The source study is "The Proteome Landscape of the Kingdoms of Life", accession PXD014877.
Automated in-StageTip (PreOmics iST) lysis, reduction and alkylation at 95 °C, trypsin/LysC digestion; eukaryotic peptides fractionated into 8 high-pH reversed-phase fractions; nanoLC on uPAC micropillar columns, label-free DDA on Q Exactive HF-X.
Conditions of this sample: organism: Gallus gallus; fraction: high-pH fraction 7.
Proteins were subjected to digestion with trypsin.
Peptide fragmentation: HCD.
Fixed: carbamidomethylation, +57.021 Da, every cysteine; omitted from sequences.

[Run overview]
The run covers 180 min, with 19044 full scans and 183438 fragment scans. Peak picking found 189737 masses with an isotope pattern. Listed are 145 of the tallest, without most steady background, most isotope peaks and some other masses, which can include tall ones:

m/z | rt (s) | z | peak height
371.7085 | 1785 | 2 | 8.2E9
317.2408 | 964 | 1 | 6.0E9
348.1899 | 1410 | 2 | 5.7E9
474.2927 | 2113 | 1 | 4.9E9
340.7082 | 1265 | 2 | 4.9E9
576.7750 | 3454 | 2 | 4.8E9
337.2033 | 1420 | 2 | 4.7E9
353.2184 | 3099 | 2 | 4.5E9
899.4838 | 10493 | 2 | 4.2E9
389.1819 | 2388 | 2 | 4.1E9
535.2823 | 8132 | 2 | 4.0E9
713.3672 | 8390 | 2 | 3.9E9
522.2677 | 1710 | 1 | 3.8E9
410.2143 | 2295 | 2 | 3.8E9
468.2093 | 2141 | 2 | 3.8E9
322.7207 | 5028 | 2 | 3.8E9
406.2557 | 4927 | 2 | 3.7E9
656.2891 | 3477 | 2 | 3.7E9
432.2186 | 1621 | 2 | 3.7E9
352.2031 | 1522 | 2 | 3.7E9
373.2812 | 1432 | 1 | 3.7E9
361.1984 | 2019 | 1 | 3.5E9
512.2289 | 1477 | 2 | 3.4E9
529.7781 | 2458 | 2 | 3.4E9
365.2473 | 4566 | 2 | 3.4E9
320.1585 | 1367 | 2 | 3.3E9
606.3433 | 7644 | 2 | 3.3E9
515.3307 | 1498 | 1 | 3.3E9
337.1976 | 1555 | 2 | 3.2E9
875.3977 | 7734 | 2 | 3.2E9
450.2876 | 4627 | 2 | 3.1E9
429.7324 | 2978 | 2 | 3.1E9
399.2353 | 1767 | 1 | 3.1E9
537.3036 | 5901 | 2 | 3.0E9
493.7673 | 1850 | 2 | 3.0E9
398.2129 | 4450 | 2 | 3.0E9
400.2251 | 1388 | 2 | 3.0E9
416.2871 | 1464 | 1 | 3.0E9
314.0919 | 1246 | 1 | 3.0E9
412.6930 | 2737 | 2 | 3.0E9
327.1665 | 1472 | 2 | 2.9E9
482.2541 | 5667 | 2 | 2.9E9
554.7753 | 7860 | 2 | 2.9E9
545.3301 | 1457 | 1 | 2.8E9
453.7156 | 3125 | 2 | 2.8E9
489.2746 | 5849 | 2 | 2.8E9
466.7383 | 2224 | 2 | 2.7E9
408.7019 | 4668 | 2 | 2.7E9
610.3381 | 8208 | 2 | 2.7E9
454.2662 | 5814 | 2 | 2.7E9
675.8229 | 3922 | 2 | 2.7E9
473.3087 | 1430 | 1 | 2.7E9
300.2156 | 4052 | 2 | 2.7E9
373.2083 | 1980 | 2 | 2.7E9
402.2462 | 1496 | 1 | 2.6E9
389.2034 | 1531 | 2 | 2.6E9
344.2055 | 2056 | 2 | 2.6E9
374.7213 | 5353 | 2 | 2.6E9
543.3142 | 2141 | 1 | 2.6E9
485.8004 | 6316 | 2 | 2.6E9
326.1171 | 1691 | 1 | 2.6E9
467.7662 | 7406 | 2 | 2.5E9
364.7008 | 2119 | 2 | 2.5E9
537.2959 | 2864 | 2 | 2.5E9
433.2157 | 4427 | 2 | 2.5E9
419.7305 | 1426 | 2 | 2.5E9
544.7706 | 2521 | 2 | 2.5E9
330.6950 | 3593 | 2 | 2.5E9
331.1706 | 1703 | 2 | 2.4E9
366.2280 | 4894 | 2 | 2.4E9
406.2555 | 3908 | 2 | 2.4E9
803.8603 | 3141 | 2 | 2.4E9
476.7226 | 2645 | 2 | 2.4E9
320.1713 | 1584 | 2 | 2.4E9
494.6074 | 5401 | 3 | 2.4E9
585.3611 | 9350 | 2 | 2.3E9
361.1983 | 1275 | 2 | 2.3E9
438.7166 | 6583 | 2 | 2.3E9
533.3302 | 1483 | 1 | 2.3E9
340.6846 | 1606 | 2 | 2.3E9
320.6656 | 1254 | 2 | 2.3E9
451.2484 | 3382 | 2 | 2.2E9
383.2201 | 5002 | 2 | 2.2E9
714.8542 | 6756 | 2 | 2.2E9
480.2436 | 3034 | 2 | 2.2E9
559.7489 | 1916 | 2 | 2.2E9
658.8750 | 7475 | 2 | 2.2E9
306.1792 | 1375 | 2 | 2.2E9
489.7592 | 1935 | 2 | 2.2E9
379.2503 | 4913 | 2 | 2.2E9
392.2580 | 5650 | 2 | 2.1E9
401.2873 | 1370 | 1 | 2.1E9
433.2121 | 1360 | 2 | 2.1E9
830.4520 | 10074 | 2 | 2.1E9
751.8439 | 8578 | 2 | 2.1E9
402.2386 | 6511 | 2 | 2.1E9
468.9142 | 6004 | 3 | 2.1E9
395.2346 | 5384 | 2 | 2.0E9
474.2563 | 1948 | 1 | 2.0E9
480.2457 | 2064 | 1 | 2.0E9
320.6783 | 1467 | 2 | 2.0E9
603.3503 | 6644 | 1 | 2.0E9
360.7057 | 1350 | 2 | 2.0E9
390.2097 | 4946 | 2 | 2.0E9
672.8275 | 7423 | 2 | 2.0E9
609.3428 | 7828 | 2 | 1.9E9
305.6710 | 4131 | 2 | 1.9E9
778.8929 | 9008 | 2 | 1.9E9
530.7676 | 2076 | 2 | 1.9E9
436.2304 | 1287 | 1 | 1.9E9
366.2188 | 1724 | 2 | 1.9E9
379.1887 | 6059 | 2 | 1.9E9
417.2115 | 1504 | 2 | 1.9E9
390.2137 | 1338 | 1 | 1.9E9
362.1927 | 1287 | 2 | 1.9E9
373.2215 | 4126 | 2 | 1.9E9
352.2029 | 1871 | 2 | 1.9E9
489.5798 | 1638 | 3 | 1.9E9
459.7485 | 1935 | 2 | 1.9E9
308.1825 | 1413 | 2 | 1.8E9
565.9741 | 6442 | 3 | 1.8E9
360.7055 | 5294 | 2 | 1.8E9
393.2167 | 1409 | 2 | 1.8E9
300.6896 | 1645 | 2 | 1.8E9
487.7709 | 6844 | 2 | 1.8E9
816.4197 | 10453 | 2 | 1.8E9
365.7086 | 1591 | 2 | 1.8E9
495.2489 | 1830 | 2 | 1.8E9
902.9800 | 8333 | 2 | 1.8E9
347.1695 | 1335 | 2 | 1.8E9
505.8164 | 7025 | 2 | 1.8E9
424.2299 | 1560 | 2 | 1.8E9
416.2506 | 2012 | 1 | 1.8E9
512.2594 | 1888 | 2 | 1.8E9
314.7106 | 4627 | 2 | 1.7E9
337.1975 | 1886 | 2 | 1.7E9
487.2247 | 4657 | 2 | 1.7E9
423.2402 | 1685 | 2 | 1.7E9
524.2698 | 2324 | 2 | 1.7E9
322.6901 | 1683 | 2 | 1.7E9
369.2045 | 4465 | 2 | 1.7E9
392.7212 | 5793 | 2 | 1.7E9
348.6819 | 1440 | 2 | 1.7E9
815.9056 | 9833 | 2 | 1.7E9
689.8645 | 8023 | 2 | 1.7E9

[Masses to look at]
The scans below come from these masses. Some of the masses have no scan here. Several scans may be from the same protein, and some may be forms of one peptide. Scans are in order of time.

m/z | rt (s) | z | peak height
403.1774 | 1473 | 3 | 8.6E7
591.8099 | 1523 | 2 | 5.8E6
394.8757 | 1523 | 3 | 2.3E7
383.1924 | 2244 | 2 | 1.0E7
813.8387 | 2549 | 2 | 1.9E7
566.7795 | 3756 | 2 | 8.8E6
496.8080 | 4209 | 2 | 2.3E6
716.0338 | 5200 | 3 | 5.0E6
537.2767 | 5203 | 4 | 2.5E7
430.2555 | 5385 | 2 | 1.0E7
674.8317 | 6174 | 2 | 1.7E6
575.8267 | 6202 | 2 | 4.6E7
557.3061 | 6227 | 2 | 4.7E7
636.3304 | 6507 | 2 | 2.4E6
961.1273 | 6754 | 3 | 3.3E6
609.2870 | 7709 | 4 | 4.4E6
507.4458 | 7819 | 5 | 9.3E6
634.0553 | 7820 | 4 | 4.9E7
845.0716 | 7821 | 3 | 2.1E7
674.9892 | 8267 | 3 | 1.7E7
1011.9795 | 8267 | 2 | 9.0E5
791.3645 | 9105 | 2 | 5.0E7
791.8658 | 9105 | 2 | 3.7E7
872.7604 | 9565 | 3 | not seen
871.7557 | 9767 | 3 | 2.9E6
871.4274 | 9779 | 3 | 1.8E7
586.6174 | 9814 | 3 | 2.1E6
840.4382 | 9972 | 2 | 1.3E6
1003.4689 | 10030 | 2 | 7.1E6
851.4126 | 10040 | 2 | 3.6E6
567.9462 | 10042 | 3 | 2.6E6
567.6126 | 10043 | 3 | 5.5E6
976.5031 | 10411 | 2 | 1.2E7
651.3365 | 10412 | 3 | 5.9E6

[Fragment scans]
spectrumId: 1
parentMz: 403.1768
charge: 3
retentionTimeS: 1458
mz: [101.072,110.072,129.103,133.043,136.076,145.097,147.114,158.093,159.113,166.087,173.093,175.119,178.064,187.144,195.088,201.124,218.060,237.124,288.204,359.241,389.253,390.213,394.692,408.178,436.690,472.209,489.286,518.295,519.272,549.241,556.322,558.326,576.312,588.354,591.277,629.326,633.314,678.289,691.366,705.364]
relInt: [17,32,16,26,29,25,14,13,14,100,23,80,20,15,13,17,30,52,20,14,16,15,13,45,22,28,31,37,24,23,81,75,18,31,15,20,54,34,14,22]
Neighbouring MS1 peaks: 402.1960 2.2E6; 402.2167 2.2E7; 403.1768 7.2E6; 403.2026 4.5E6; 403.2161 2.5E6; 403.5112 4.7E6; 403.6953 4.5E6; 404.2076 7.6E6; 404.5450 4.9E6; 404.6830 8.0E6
Marked peaks:
175.119,y1
549.241,y4
678.289,y5
408.178,y6²⁺
436.690,y7²⁺
472.209,y8²⁺
158.093,y1-NH3
237.124,a2
110.072,Imm-H
133.043,Imm-C(cam)
136.076,Imm-Y
Peptide: TYAGHEDCVR
Estimated confidence: 0.95
From: Phospholipase A-2-activating protein (PLAA, A0A8V0XVG5)

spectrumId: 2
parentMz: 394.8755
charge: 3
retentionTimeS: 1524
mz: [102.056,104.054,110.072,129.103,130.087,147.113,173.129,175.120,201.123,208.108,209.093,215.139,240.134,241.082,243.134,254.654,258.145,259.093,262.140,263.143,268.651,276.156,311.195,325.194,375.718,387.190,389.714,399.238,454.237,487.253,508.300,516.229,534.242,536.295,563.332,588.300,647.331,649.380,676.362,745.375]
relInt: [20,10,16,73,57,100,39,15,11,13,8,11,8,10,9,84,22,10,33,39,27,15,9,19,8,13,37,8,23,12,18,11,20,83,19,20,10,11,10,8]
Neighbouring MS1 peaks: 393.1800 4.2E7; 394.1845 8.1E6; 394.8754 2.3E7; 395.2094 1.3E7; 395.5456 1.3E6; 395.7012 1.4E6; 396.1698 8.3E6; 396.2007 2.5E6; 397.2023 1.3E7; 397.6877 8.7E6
Marked peaks:
147.113,y1
276.156,y2
534.242,y4
647.331,y5
399.238,b3
536.295,b4
268.651,b4²⁺
649.380,b5
325.194,b5²⁺
389.714,b6²⁺
454.237,b7²⁺
129.103,y1-H2O
130.087,y1-NH3
258.145,y2-H2O
387.190,y3-H2O
516.229,y4-H2O
508.300,a4
215.139,int LE-CO
241.082,int EE-H2O
243.134,int LE
259.093,int EE
102.056,Imm-E
110.072,Imm-H
Peptide: LREHLEEEK
Estimated confidence: 0.90
From: Cell cycle progression protein 1 (CCPG1, Q5ZM60)

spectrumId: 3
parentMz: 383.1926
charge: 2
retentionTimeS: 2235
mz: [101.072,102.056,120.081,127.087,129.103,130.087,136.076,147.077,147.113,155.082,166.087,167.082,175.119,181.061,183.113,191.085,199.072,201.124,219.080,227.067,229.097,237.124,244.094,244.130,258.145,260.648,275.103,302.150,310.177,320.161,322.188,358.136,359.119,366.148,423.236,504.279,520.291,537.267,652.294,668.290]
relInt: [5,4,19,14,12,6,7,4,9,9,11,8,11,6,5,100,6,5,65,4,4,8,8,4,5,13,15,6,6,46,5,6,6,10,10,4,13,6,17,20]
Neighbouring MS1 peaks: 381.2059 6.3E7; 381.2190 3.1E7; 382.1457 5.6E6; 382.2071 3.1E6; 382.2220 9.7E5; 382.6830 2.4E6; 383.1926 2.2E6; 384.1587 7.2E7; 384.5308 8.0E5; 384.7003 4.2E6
Marked peaks:
147.113,y1
537.267,y5
652.294,y6
129.103,y1-H2O
130.087,y1-NH3
258.145,y3-NH3
201.124,a2
120.081,Imm-F
Peptide: IDDFAGK
Estimated confidence: 0.60
Alternatives: anything else, 0.40
From: F1L3.20 (Q9LNQ5, Arabidopsis thaliana), if the peptide is right

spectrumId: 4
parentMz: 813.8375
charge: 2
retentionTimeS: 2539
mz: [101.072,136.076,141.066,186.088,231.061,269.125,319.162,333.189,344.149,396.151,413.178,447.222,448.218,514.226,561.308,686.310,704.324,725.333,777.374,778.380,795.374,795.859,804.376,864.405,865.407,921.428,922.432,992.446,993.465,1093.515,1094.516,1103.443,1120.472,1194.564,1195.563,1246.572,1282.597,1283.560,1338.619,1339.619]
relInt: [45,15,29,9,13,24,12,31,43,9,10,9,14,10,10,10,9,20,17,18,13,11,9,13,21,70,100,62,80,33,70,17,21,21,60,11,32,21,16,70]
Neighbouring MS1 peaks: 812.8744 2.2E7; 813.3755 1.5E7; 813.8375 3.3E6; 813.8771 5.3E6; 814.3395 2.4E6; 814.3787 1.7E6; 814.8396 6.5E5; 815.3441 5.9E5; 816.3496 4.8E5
Marked peaks:
319.162,y3
447.222,y4
704.324,y6
1120.472,y9
231.061,b2
344.149,b3
686.310,y6-H2O
1103.443,y9-NH3
101.072,Imm-Q
136.076,Imm-Y
Peptide: DDLYQCQQEQGDK
Estimated confidence: 0.90
From: Cell cycle progression protein 1 (CCPG1, Q5ZM60)
Probable second peptide in the scan: GTQGSTTAGSSELDASR, charge 2, m/z 812.87; its peaks: y3 333.189, y4 448.218, y7 777.374, y8 864.405, y9 921.428, y11 1093.515, y12 1194.564, y14 1338.619

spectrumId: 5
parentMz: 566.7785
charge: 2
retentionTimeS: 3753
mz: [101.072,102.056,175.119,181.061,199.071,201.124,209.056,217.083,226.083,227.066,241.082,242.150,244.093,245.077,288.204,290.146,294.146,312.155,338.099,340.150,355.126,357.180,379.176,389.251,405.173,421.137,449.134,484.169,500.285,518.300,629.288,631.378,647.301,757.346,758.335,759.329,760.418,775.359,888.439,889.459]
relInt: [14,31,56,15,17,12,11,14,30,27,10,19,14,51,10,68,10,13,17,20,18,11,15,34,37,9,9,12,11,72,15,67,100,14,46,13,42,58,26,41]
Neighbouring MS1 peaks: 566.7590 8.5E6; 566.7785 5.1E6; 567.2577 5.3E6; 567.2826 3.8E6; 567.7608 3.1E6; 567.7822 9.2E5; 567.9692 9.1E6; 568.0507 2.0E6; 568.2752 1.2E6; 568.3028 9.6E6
Marked peaks:
175.119,y1
288.204,y2
389.251,y3
631.378,y5
760.418,y6
889.459,y7
244.093,b2
500.285,y4-H2O
226.083,b2-H2O
227.066,b2-NH3
355.126,b3-H2O
484.169,b4-H2O
102.056,a1
Peptide: ENEEIETLR
Estimated confidence: 0.99
From: Cell cycle progression protein 1 (CCPG1, Q5ZM60)

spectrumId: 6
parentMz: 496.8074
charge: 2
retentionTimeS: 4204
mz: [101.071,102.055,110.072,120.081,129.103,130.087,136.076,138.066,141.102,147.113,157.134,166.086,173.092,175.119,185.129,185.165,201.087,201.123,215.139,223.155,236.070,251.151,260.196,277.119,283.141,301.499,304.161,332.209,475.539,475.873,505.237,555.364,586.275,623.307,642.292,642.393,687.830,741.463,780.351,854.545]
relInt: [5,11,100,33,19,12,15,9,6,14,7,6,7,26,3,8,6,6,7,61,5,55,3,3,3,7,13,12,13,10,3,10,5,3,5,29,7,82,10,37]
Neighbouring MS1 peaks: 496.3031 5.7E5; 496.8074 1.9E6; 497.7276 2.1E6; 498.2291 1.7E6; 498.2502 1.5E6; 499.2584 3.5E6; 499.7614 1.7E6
Marked peaks:
175.119,y1
555.364,y5
642.393,y6
741.463,y7
854.545,y8
251.151,b2
332.209,b3-H2O
223.155,a2
110.072,Imm-H
Peptide: HLVSPAVIR at M+1
Estimated confidence: 0.99
From: Nucleotide-binding oligomerization domain-containing protein 1 (NOD1, A0A2I4SBS7)

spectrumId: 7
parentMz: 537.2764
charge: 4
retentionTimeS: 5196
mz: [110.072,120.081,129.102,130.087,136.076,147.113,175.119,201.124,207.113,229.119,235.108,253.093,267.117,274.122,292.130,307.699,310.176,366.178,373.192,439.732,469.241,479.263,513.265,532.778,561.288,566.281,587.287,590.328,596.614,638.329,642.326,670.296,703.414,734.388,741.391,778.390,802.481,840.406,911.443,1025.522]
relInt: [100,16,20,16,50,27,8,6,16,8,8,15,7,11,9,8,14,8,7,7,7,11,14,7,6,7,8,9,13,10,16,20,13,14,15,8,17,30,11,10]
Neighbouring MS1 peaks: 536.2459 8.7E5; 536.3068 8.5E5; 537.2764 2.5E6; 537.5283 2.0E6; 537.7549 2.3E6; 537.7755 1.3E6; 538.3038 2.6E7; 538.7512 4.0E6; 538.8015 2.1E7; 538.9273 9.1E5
Marked peaks:
147.113,y1
734.388,y6
1025.522,y9
513.265,y9²⁺
469.241,y13³⁺
253.093,b2
366.178,b3
479.263,b4
642.326,b5
741.391,b6
439.732,b7²⁺
561.288,b10²⁺
638.329,b12²⁺
596.614,b16³⁺
129.102,y1-H2O
130.087,y1-NH3
911.443,y8-NH3
532.778,prec-H2O⁴⁺
201.124,int DI-CO
229.119,int DI
274.122,int CL
373.192,int CLV
110.072,Imm-H
136.076,Imm-Y
Peptide: HDIIYVHGSVPGHTNCLVK
Estimated confidence: 0.99
From: Large ribosomal subunit protein uL3m (MRPL3, A0A1D5P7B5)

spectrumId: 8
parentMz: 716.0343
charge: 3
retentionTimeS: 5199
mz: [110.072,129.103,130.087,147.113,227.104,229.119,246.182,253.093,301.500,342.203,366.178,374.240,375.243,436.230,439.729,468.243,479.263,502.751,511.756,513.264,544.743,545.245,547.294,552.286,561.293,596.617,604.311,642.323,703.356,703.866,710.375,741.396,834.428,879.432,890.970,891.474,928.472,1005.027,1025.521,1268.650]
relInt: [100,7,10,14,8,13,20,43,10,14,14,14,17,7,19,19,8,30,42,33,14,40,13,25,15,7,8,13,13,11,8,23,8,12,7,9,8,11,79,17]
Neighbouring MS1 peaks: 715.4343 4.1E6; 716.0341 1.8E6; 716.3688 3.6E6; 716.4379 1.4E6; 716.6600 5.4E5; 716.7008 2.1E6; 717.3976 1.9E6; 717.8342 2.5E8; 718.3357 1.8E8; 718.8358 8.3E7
Same neutral mass as scan 7, at another charge and at about the same time. Recurring here: that scan's b4, b5, b6, b7²⁺, b10²⁺, y1, y9 and y9²⁺.
Marked peaks:
147.113,y1
246.182,y2
436.230,y7²⁺
928.472,y8
1025.521,y9
513.264,y9²⁺
1268.650,y12
703.356,y13²⁺
834.428,y15²⁺
890.970,y16²⁺
1005.027,y18²⁺
253.093,b2
366.178,b3
479.263,b4
642.323,b5
741.396,b6
439.729,b7²⁺
468.243,b8²⁺
511.756,b9²⁺
561.293,b10²⁺
129.103,y1-H2O
130.087,y1-NH3
502.751,b9-H2O²⁺
552.286,b10-H2O²⁺
229.119,int DI
342.203,int DII
110.072,Imm-H
891.474,y16²⁺ iso1
Peptide: HDIIYVHGSVPGHTNCLVK
Estimated confidence: 0.99
From: Large ribosomal subunit protein uL3m (MRPL3, A0A1D5P7B5)

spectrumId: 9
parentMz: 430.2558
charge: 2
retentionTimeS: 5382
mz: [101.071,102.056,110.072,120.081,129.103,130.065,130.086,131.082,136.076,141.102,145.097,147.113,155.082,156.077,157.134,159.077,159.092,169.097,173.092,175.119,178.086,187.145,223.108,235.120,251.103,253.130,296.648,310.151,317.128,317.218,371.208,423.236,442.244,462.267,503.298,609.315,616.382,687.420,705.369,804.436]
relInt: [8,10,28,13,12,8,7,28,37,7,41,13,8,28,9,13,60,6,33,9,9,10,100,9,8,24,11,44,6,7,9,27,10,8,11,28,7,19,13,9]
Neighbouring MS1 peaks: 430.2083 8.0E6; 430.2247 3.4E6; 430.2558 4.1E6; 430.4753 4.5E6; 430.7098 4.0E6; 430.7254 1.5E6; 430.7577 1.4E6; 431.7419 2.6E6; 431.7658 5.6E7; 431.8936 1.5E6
Marked peaks:
147.113,y1
317.218,y3
503.298,y4
616.382,y5
687.420,y6
173.092,b2
129.103,y1-H2O
130.086,y1-NH3
155.082,b2-H2O
145.097,a2
371.208,int AIW
442.244,int AAIW
159.092,Imm-W
Peptide: TAAIWAVK
Estimated confidence: 0.99
From: Phospholipase A-2-activating protein (PLAA, A0A8V0XVG5)

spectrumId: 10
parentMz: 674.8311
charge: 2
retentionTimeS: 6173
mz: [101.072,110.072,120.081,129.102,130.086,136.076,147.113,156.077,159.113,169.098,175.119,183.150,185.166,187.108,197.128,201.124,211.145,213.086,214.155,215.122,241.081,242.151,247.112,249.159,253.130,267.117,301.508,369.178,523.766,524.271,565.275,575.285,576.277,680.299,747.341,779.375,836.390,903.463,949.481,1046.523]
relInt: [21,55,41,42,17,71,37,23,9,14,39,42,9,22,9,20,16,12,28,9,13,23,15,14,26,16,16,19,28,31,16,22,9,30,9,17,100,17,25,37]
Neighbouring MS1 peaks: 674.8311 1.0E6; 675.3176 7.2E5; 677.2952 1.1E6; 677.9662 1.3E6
Marked peaks:
175.119,y1
565.275,y4
680.299,y5
779.375,y6
836.390,y7
949.481,y8
1046.523,y9
523.766,y9²⁺
187.108,b2
169.098,b2-H2O
159.113,a2
120.081,Imm-F
524.271,y9²⁺ iso1
Peptide: VSDPIGVDEFNR at M+1
Estimated confidence: 0.99
From: Cell cycle progression protein 1 (CCPG1, Q5ZM60)

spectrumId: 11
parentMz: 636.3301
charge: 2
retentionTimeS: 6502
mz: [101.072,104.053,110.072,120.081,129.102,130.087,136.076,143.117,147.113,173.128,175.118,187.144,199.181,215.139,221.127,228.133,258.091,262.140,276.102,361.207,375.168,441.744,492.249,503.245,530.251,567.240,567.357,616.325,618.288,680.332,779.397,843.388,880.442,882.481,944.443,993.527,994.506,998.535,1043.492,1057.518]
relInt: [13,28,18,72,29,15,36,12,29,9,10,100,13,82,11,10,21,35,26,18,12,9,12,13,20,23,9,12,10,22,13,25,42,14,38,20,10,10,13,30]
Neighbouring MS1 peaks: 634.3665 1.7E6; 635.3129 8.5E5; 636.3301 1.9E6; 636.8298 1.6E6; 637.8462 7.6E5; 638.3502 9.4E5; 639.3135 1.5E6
Marked peaks:
147.113,y1
567.240,y5
680.332,y6
843.388,y7
944.443,y8
1057.518,y9
215.139,b2
129.102,y1-H2O
130.087,y1-NH3
503.245,y5-CH4SO
779.397,y7-CH4SO
880.442,y8-CH4SO
993.527,y9-CH4SO
187.144,a2
104.053,Imm-M
136.076,Imm-Y
Peptide: TLITYLGESM[Oxidation]K
Estimated confidence: 0.99
From: Nucleotide-binding oligomerization domain-containing protein 1 (NOD1, A0A2I4SBS7)

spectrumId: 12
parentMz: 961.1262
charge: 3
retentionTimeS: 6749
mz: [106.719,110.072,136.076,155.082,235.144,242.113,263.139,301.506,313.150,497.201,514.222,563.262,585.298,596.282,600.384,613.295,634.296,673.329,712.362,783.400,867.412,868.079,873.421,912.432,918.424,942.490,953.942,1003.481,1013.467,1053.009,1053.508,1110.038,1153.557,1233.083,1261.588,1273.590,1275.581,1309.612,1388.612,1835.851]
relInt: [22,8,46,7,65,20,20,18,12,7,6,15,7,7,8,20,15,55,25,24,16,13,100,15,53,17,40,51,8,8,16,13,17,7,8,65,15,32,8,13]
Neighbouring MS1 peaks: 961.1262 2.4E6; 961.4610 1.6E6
Marked peaks:
912.432,y9
1013.467,y10
1273.590,y12
1388.612,y13
1835.851,y18
918.424,y18²⁺
953.942,y19²⁺
1003.481,y20²⁺
1053.009,y21²⁺
1110.038,y22²⁺
1153.557,y23²⁺
1309.612,y27²⁺
873.421,y27³⁺
263.139,b2
235.144,a2
155.082,int PG
242.113,int PGS
313.150,int PGSA
514.222,int PGSASN
563.262,int PVGGHD
110.072,Imm-H
136.076,Imm-Y
1053.508,y21²⁺ iso1
Peptide: YVPGSASNVVAPVGGHDPYTGMGAYQSAK at M+1
Estimated confidence: 0.90
From: Phospholipase A-2-activating protein (PLAA, A0A8V0XVG5)

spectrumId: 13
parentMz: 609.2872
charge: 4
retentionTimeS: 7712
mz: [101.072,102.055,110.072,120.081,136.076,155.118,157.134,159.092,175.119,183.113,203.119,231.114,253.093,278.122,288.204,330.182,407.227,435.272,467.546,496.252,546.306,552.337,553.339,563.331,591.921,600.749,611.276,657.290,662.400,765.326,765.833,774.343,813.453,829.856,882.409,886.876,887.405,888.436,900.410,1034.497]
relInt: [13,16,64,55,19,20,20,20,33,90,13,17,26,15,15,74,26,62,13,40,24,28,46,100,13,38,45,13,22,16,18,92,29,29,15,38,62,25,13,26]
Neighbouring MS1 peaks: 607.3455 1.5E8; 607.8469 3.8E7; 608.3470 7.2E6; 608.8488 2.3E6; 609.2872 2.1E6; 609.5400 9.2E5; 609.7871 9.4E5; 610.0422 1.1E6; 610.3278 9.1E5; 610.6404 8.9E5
Marked peaks:
175.119,y1
288.204,y2
435.272,y3
563.331,y4
662.400,y5
253.093,b2
600.749,b9²⁺
657.290,b10²⁺
467.546,b11³⁺
765.326,b12²⁺
829.856,b13²⁺
886.876,b14²⁺
546.306,y4-NH3
611.276,int TWWH
101.072,Imm-Q
102.055,Imm-E
110.072,Imm-H
120.081,Imm-F
159.092,Imm-W
765.833,b12²⁺ iso1
Peptide: HDATWWHEHLSEENVQFLR
Estimated confidence: 0.99
From: Large ribosomal subunit protein uL3m (MRPL3, A0A1D5P7B5)

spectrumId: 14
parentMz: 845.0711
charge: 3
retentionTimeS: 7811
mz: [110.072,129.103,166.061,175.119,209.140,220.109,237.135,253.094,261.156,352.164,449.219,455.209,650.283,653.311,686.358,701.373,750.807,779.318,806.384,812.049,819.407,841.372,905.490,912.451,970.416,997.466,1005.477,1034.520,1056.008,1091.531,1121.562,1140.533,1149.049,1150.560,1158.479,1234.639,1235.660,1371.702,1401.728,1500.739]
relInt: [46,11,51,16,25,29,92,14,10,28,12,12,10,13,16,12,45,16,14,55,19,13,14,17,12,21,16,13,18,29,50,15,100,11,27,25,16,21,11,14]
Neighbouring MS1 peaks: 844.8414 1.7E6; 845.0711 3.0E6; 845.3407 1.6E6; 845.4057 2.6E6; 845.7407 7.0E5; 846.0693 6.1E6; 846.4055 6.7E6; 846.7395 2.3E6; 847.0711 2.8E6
Compared with scan 13, the neutral mass is about 99.07 Da heavier. The peaks in common include scan 13's y1. Shifted by that mass, divided by the ion's charge: scan 13's b2 to 352.164 (b3 here), b9²⁺ to 650.283 (b10²⁺ here).
Marked peaks:
175.119,y1
905.490,y7
1034.520,y8
1121.562,y9
1234.639,y10
1371.702,y11
686.358,y11²⁺
1500.739,y12
819.407,y13²⁺
912.451,y14²⁺
1005.477,y15²⁺
1056.008,y16²⁺
1091.531,y17²⁺
1149.049,y18²⁺
812.049,y19³⁺
237.135,b2
352.164,b3
650.283,b10²⁺
1140.533,y18-NH3²⁺
209.140,a2
253.094,int HD
110.072,Imm-H
Peptide: VHDATWWHEHLSEENVQFLR
Estimated confidence: 0.99
From: Large ribosomal subunit protein uL3m (MRPL3, A0A1D5P7B5)

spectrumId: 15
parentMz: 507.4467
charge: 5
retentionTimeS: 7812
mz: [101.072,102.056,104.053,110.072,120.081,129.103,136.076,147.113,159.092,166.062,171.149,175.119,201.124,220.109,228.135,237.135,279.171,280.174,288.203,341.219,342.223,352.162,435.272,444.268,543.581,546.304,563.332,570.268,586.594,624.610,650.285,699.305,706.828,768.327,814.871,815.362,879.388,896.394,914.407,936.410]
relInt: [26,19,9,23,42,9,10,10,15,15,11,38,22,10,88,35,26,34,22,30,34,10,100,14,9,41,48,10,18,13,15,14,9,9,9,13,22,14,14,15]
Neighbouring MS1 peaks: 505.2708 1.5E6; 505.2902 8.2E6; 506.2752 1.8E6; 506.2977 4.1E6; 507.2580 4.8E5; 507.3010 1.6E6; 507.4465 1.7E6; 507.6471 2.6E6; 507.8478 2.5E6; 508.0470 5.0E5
The same neutral mass as scan 14, at another charge and at about the same time. The peaks in common include that scan's b2, b3, b10²⁺ and y1.
Marked peaks:
175.119,y1
288.203,y2
435.272,y3
563.332,y4
237.135,b2
352.162,b3
650.285,b10²⁺
706.828,b11²⁺
814.871,b13²⁺
543.581,b13³⁺
879.388,b14²⁺
586.594,b14³⁺
936.410,b15²⁺
624.610,b15³⁺
546.304,y4-NH3
201.124,int LS
228.135,int VQ
101.072,Imm-Q
102.056,Imm-E
110.072,Imm-H
120.081,Imm-F
159.092,Imm-W
Peptide: VHDATWWHEHLSEENVQFLR
Estimated confidence: 0.99
From: Large ribosomal subunit protein uL3m (MRPL3, A0A1D5P7B5)

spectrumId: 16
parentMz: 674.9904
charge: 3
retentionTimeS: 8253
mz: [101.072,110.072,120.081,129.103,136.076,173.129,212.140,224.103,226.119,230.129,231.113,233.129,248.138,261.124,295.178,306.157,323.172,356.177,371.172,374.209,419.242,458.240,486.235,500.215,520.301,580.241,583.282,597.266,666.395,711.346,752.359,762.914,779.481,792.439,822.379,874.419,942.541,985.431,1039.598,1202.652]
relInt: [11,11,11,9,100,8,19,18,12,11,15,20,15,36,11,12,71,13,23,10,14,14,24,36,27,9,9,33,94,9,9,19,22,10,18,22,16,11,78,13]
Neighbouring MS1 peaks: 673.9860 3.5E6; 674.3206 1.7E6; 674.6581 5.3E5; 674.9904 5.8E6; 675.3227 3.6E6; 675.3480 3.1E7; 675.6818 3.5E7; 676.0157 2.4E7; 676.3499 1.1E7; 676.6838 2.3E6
Marked peaks:
752.359,y13²⁺
583.282,y15³⁺
874.419,b15²⁺
129.103,y1-H2O
101.072,a1
248.138,a2
110.072,Imm-H
120.081,Imm-F
136.076,Imm-Y
Peptide: QFPFSQLHIEGEGNYEK
Estimated confidence: 0.60
Alternatives: anything else, 0.40
From: Ectonucleoside triphosphate diphosphohydrolase 1 (ENTPD1, A0A8V0ZNW3), if the peptide is right

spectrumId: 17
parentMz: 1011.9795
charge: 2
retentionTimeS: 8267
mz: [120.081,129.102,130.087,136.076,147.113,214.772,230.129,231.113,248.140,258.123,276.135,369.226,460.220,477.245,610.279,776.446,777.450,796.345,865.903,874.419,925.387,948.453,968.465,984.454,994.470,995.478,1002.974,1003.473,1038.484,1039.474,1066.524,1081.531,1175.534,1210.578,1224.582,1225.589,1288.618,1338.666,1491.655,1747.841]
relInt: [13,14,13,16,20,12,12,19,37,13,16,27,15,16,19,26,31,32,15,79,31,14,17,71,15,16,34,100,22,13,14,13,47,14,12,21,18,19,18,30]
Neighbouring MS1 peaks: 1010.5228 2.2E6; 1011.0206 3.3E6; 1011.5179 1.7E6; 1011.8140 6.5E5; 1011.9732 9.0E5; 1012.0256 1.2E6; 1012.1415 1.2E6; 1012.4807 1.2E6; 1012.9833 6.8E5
Marked peaks:
147.113,y1
610.279,y5
796.345,y7
925.387,y8
1038.484,y9
1175.534,y10
1288.618,y11
276.135,b2
1747.841,b15
874.419,b15²⁺
129.102,y1-H2O
130.087,y1-NH3
258.123,b2-H2O
968.465,b8-NH3
1081.531,b9-NH3
1210.578,b10-NH3
865.903,b15-NH3²⁺
248.140,a2
1002.974,prec-H2O²⁺
1003.473,prec-NH3²⁺
460.220,int PFSQ
120.081,Imm-F
136.076,Imm-Y
Peptide: QFPFSQLHIEGEGNYEK
Estimated confidence: 0.99
From: Ectonucleoside triphosphate diphosphohydrolase 1 (ENTPD1, A0A8V0ZNW3)

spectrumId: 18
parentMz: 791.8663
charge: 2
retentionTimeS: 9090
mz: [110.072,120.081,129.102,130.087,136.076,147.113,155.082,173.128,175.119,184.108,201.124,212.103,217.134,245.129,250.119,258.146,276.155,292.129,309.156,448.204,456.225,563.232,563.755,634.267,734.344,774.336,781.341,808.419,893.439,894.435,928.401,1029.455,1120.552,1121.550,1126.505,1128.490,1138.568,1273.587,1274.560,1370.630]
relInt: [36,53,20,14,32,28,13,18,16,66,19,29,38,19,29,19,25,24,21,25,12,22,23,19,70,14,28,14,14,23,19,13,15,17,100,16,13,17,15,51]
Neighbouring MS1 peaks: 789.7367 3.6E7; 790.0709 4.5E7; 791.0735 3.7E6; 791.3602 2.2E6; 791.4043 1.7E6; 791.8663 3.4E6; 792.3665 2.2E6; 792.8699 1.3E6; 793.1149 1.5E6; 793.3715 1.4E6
Marked peaks:
147.113,y1
276.155,y2
448.204,y4
563.232,y5
634.267,y6
781.341,y7
928.401,y8
1029.455,y9
1126.505,y10
563.755,y10²⁺
1273.587,y11
1370.630,y12
734.344,y13²⁺
212.103,b2
309.156,b3
456.225,b4
129.102,y1-H2O
130.087,y1-NH3
258.146,y2-H2O
292.129,b3-NH3
184.108,a2
217.134,int PF-CO
245.129,int PF
120.081,Imm-F
Peptide: NPPFPTFFADGDEK at M+1
Estimated confidence: 0.99
From: Large ribosomal subunit protein uL3m (MRPL3, A0A1D5P7B5)

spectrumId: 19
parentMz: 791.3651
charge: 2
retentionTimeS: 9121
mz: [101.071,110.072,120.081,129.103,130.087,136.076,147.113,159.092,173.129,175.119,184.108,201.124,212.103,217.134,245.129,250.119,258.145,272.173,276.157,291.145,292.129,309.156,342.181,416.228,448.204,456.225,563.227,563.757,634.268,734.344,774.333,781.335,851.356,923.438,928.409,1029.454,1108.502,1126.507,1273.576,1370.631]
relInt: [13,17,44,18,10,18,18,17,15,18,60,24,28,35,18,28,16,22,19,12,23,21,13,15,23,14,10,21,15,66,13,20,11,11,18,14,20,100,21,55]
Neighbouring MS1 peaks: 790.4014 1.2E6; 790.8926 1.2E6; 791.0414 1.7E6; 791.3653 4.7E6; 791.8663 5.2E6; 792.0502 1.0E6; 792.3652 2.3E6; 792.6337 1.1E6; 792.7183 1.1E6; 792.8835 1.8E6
Marked peaks:
147.113,y1
276.157,y2
448.204,y4
563.227,y5
634.268,y6
781.335,y7
928.409,y8
1029.454,y9
1126.507,y10
563.757,y10²⁺
1273.576,y11
1370.631,y12
734.344,y13²⁺
212.103,b2
309.156,b3
456.225,b4
129.103,y1-H2O
130.087,y1-NH3
258.145,y2-H2O
1108.502,y10-H2O
291.145,b3-H2O
292.129,b3-NH3
184.108,a2
217.134,int PF-CO
245.129,int PF
342.181,int PPF
120.081,Imm-F
Peptide: NPPFPTFFADGDEK
Estimated confidence: 0.99
From: Large ribosomal subunit protein uL3m (MRPL3, A0A1D5P7B5)

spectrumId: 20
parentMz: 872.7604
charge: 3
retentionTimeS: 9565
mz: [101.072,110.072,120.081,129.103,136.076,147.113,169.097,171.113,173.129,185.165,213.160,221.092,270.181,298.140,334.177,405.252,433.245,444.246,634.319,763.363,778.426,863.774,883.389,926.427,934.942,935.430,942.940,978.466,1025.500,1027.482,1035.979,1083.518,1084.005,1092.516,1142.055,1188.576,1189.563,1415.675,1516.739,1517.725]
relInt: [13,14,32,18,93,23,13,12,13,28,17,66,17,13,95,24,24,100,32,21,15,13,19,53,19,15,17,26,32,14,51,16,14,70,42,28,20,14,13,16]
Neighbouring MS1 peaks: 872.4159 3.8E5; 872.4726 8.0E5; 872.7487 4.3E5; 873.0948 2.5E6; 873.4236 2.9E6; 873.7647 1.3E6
Marked peaks:
147.113,y1
444.246,y4
634.319,y5
763.363,y6
926.427,y7
1025.500,y8
1188.576,y9
1415.675,y11
1516.739,y12
942.940,y16²⁺
978.466,y17²⁺
1035.979,y18²⁺
1092.516,y19²⁺
1142.055,y20²⁺
221.092,b2
334.177,b3
433.245,b4
129.103,y1-H2O
1083.518,y19-H2O²⁺
1084.005,y19-NH3²⁺
405.252,a4
169.097,int PA
171.113,int GI
185.165,int IV-CO
213.160,int IV
270.181,int GIV
298.140,int PAE
110.072,Imm-H
136.076,Imm-Y
Peptide: YGIVLDAGSSHTNLYVYEW[Trp->Kynurenin]PAEK
Estimated confidence: 0.90
From: Ectonucleoside triphosphate diphosphohydrolase 1 (ENTPD1, A0A8V0ZNW3)

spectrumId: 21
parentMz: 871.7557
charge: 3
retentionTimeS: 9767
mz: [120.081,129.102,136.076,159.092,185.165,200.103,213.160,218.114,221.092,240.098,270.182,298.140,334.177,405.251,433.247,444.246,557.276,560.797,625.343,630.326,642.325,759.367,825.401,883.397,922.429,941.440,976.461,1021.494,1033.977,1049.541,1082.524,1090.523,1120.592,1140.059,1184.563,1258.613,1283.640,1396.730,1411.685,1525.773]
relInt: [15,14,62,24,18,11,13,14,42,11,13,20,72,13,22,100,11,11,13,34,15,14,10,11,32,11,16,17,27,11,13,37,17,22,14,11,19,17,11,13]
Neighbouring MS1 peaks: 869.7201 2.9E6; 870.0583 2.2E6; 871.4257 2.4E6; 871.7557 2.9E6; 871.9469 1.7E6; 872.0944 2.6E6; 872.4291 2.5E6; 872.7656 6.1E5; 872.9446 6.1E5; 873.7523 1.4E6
Marked peaks:
444.246,y4
630.326,y5
759.367,y6
922.429,y7
1021.494,y8
1184.563,y9
1411.685,y11
825.401,y13²⁺
976.461,y17²⁺
1033.977,y18²⁺
1090.523,y19²⁺
1140.059,y20²⁺
221.092,b2
334.177,b3
433.247,b4
129.102,y1-H2O
1082.524,b11-H2O
405.251,a4
185.165,int IV-CO
213.160,int IV
270.182,int GIV
298.140,int PAE
136.076,Imm-Y
159.092,Imm-W
Peptide: YGIVLDAGSSHTNLYVYEWPAEK at M+1
Estimated confidence: 0.90
From: Ectonucleoside triphosphate diphosphohydrolase 1 (ENTPD1, A0A8V0ZNW3)

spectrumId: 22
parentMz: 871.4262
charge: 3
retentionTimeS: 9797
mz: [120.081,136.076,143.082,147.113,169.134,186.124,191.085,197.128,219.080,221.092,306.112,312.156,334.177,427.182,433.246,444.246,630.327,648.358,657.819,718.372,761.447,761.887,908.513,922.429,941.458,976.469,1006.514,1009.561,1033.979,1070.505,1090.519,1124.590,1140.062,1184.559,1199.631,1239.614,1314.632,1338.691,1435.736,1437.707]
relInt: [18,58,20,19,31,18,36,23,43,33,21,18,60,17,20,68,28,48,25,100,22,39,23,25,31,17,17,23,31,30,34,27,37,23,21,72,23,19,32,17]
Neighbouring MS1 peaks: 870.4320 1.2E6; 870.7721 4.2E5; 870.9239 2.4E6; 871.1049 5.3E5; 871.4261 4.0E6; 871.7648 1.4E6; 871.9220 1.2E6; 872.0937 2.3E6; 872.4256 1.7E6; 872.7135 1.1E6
Against scan 20, this peptide measures about 4.00 Da lighter. Recurring here: scan 20's b2, b3, b4, y1 and y4. Moved by the same mass, divided by the ion's charge: scan 20's y5 to 630.327, y7 to 922.429, y9 to 1184.559, y17²⁺ to 976.469, y18²⁺ to 1033.979.
Marked peaks:
147.113,y1
444.246,y4
630.327,y5
922.429,y7
1184.559,y9
976.469,y17²⁺
1033.979,y18²⁺
1090.519,y19²⁺
1140.062,y20²⁺
221.092,b2
334.177,b3
433.246,b4
136.076,Imm-Y
Peptide: YGIVLDAGSSHTNLYVYEWPAEK
Estimated confidence: 0.90
From: Ectonucleoside triphosphate diphosphohydrolase 1 (ENTPD1, A0A8V0ZNW3)

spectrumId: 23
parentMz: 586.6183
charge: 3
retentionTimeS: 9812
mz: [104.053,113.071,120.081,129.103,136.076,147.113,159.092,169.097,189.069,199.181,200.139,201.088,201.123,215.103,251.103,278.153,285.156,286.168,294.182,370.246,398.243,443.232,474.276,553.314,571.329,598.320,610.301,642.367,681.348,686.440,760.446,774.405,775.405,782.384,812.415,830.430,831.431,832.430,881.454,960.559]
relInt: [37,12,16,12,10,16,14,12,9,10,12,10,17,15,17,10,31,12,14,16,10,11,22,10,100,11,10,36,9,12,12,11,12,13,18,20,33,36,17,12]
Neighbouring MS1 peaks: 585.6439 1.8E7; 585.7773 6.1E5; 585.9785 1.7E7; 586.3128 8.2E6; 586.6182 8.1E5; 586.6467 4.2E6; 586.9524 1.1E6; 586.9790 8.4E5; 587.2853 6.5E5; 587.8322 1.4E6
Marked peaks:
147.113,y1
610.301,y4
782.384,y6
881.454,y7
129.103,y1-H2O
251.103,a2
136.076,Imm-Y
159.092,Imm-W
Peptide: DYEENLIVTAWYNK
Estimated confidence: 0.90
From: Protein Hook homolog 1 (HOOK1, Q5ZJ27)

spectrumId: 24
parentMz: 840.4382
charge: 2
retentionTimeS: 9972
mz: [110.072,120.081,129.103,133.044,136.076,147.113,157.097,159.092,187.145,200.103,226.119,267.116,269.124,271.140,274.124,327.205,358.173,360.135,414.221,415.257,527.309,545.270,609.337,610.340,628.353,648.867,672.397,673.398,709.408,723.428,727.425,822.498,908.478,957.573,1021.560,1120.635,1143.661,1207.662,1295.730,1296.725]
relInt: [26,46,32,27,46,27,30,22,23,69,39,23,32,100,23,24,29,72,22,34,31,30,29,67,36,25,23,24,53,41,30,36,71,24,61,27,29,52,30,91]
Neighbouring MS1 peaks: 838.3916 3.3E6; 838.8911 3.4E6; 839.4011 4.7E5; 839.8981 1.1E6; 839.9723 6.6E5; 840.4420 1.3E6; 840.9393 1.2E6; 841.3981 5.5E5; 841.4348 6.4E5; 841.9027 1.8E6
Marked peaks:
147.113,y1
908.478,y8
1021.560,y9
1120.635,y10
1207.662,y11
200.103,b2
360.135,b3
129.103,y1-H2O
1143.661,y11-CH4SO
133.044,Imm-C(cam)
Peptide: AQCLSVISTVM[Oxidation]EVVK
Estimated confidence: 0.99
From: Phospholipase A-2-activating protein (PLAA, A0A8V0XVG5)

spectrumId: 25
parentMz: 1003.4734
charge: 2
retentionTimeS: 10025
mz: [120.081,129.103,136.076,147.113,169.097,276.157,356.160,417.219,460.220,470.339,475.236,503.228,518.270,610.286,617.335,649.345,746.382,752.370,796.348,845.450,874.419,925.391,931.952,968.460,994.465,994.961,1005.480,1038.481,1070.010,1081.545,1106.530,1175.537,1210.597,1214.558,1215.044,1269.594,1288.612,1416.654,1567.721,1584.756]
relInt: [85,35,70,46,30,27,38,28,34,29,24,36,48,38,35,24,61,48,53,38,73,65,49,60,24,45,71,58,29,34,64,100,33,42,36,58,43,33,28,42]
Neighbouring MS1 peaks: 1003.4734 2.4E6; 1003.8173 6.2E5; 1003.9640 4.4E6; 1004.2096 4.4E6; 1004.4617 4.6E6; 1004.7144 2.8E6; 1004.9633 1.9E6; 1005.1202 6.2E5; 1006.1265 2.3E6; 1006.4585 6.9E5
Against scan 17, the neutral mass is about 17.01 Da lighter. The peaks in common include scan 17's y1, y5, y7, y8, y9, y10 and y11.
Marked peaks:
147.113,y1
276.157,y2
610.286,y5
796.348,y7
925.391,y8
1038.481,y9
1175.537,y10
1288.612,y11
1416.654,y12
752.370,y13²⁺
874.419,y15²⁺
356.160,b3
503.228,b4
968.460,b8
1081.545,b9
1210.597,b10
1567.721,b14
129.103,y1-H2O
475.236,a4
994.465,prec-H2O²⁺
994.961,prec-NH3²⁺
460.220,int PFSQ
120.081,Imm-F
136.076,Imm-Y
Peptide: [Gln->pyro-Glu]-QFPFSQLHIEGEGNYEK
Estimated confidence: 0.90
From: Ectonucleoside triphosphate diphosphohydrolase 1 (ENTPD1, A0A8V0ZNW3)

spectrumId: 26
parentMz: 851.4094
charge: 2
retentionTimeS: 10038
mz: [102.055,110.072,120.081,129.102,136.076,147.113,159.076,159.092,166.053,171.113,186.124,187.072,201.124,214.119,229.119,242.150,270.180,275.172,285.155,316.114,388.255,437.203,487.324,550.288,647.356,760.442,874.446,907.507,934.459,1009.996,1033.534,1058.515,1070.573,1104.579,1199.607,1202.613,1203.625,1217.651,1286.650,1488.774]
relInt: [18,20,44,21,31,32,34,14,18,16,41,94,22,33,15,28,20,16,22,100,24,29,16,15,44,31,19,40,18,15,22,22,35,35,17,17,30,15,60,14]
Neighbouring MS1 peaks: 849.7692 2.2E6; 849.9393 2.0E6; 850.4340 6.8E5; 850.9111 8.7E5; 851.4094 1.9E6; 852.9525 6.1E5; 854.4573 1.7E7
Marked peaks:
147.113,y1
275.172,y2
388.255,y3
487.324,y4
647.356,y5
760.442,y6
907.507,y7
1070.573,y8
1199.607,y9
1286.650,y10
187.072,b2
316.114,b3
129.102,y1-H2O
159.076,a2
201.124,int EV-CO
229.119,int EV
242.150,int LQ
102.055,Imm-E
120.081,Imm-F
136.076,Imm-Y
Peptide: GEEVSEYFICVLQK at M+1
Estimated confidence: 0.90
From: Nucleotide-binding oligomerization domain-containing protein 1 (NOD1, A0A2I4SBS7)

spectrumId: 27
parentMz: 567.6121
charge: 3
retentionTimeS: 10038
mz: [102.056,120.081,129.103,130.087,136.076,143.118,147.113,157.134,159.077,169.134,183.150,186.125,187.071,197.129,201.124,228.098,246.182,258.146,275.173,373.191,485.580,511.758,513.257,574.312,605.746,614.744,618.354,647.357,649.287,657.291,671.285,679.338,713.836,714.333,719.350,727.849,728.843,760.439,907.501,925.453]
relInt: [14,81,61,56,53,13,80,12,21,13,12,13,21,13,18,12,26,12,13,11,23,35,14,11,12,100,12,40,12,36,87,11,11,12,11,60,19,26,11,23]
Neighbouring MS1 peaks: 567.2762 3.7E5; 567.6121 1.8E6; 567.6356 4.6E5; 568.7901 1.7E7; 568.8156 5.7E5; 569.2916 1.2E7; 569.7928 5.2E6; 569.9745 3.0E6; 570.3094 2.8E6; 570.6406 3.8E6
Marked peaks:
147.113,y1
275.173,y2
647.357,y5
760.439,y6
907.501,y7
187.071,b2
129.103,y1-H2O
130.087,y1-NH3
258.146,y2-NH3
159.077,a2
373.191,int ICV
102.056,Imm-E
120.081,Imm-F
136.076,Imm-Y
Peptide: GEEVSEYFICVLQK
Estimated confidence: 0.90
From: Nucleotide-binding oligomerization domain-containing protein 1 (NOD1, A0A2I4SBS7)

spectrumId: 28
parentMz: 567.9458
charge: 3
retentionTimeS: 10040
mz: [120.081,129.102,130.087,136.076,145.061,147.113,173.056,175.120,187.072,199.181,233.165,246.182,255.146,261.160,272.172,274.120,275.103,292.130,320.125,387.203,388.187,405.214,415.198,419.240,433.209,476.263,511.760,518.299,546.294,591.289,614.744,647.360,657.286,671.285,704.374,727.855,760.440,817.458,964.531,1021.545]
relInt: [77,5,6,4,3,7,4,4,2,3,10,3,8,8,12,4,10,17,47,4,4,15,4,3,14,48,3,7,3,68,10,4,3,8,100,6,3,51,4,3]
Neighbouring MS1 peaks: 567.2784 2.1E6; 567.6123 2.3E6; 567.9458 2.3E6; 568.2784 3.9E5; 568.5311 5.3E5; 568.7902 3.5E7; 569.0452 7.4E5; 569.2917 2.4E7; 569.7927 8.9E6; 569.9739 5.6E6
Marked peaks:
147.113,y1
647.360,y5
760.440,y6
187.072,b2
129.102,y1-H2O
130.087,y1-NH3
120.081,Imm-F
136.076,Imm-Y
Peptide: GEEVSEYFICVLQK at M+1
Estimated confidence: 0.55
Alternatives: LFDGLSTEHGFYTSK, 0.10; anything else, 0.35
More than one sequence is compatible with the scan.
From: Nucleotide-binding oligomerization domain-containing protein 1 (NOD1, A0A2I4SBS7), if the peptide is right

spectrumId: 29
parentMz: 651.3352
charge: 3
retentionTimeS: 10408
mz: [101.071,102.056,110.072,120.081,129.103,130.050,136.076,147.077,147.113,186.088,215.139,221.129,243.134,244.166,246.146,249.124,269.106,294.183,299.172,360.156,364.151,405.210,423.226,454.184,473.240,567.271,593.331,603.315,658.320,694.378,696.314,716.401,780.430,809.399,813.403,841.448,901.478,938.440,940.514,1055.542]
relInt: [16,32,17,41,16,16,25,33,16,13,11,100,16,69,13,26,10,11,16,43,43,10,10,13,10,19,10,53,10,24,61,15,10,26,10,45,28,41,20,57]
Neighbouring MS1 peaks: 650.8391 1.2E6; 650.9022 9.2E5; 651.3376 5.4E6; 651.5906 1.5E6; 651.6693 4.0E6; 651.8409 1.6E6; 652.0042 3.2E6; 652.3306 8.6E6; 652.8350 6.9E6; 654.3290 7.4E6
Marked peaks:
147.113,y1
244.166,y2
603.315,y5
716.401,y6
901.478,y8
269.106,b2
454.184,b4
567.271,b5
696.314,b6
809.399,b7
938.440,b8
129.103,y1-H2O
299.172,int ANL
360.156,int PFD
473.240,int LPFD
101.071,Imm-Q
102.056,Imm-E
110.072,Imm-H
120.081,Imm-F
Peptide: HMANLEIELGQLPFDPK
Estimated confidence: 0.99
From: Cell cycle progression protein 1 (CCPG1, Q5ZM60)
Probable second peptide in the scan: TFDVFTAVEFK, charge 2, m/z 652.33; its peaks: b2 249.124, y2 294.183, b3 364.151, y3 423.226, y5 593.331, y6 694.378, y7 841.448, y8 940.514, y9 1055.542

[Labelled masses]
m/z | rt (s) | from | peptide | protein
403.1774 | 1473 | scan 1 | TYAGHEDCVR | PLAA
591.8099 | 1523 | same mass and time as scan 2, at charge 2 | LREHLEEEK | CCPG1
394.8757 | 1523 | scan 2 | LREHLEEEK | CCPG1
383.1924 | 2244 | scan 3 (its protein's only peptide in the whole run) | IDDFAGK (uncertain) | F1L3.20 (Q9LNQ5), if the peptide is right (rests on one peptide)
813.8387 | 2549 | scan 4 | DDLYQCQQEQGDK | CCPG1
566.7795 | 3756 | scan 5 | ENEEIETLR | CCPG1
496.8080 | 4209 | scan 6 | HLVSPAVIR at M+1 | NOD1
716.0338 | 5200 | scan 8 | HDIIYVHGSVPGHTNCLVK | MRPL3
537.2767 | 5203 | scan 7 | HDIIYVHGSVPGHTNCLVK | MRPL3
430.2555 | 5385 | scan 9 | TAAIWAVK | PLAA
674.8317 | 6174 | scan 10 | VSDPIGVDEFNR at M+1 | CCPG1
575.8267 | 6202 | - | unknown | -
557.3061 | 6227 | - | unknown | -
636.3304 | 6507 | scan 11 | TLITYLGESM[Oxidation]K | NOD1
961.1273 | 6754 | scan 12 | YVPGSASNVVAPVGGHDPYTGMGAYQSAK at M+1 | PLAA
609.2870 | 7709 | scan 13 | HDATWWHEHLSEENVQFLR | MRPL3
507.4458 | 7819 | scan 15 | VHDATWWHEHLSEENVQFLR | MRPL3
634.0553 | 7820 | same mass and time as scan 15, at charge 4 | VHDATWWHEHLSEENVQFLR | MRPL3
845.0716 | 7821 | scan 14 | VHDATWWHEHLSEENVQFLR | MRPL3
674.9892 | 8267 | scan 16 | QFPFSQLHIEGEGNYEK (uncertain) | ENTPD1, if the peptide is right
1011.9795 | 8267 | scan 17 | QFPFSQLHIEGEGNYEK | ENTPD1
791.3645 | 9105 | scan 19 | NPPFPTFFADGDEK | MRPL3
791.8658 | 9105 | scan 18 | NPPFPTFFADGDEK at M+1 | MRPL3
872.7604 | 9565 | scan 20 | YGIVLDAGSSHTNLYVYEW[Trp->Kynurenin]PAEK | ENTPD1
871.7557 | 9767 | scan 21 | YGIVLDAGSSHTNLYVYEWPAEK at M+1 | ENTPD1
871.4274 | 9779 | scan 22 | YGIVLDAGSSHTNLYVYEWPAEK | ENTPD1
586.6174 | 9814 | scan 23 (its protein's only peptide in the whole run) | DYEENLIVTAWYNK | HOOK1 (rests on one peptide)
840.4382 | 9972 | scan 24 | AQCLSVISTVM[Oxidation]EVVK | PLAA
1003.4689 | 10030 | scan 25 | [Gln->pyro-Glu]-QFPFSQLHIEGEGNYEK | ENTPD1
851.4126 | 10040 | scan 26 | GEEVSEYFICVLQK at M+1 | NOD1
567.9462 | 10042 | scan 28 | GEEVSEYFICVLQK at M+1 (uncertain) | NOD1, if the peptide is right
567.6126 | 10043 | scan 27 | GEEVSEYFICVLQK | NOD1
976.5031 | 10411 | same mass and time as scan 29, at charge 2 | HMANLEIELGQLPFDPK | CCPG1
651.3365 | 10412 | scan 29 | HMANLEIELGQLPFDPK | CCPG1

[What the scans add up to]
- Scans 1, 9, 12 and 24: 4 peptides of Phospholipase A-2-activating protein (PLAA, A0A8V0XVG5). These scans cover residues 201-208, 236-245, 550-578 and 772-786 of its 844 residues.
- Scans 2, 4, 5, 10 and 29: 5 peptides of Cell cycle progression protein 1 (CCPG1, Q5ZM60). These scans cover residues 259-271, 352-360, 418-426, 644-655 and 784-800 of its 801 residues.
- Scans 6, 11, 26 and 27: 3 peptides of Nucleotide-binding oligomerization domain-containing protein 1 (NOD1, A0A2I4SBS7). These scans cover residues 84-97, 604-612 and 617-627 of its 951 residues. Scan 28 may belong here too.
- Scans 7, 8, 13, 14, 15, 18 and 19: 4 peptides of Large ribosomal subunit protein uL3m (MRPL3, A0A1D5P7B5). These scans cover residues 44-63, 281-299 and 314-327 of its 348 residues.
- Scans 17, 20, 21, 22 and 25: 2 peptides of Ectonucleoside triphosphate diphosphohydrolase 1 (ENTPD1, A0A8V0ZNW3). These scans cover residues 172-194 and 430-446 of its 633 residues. Scan 16 may belong here too.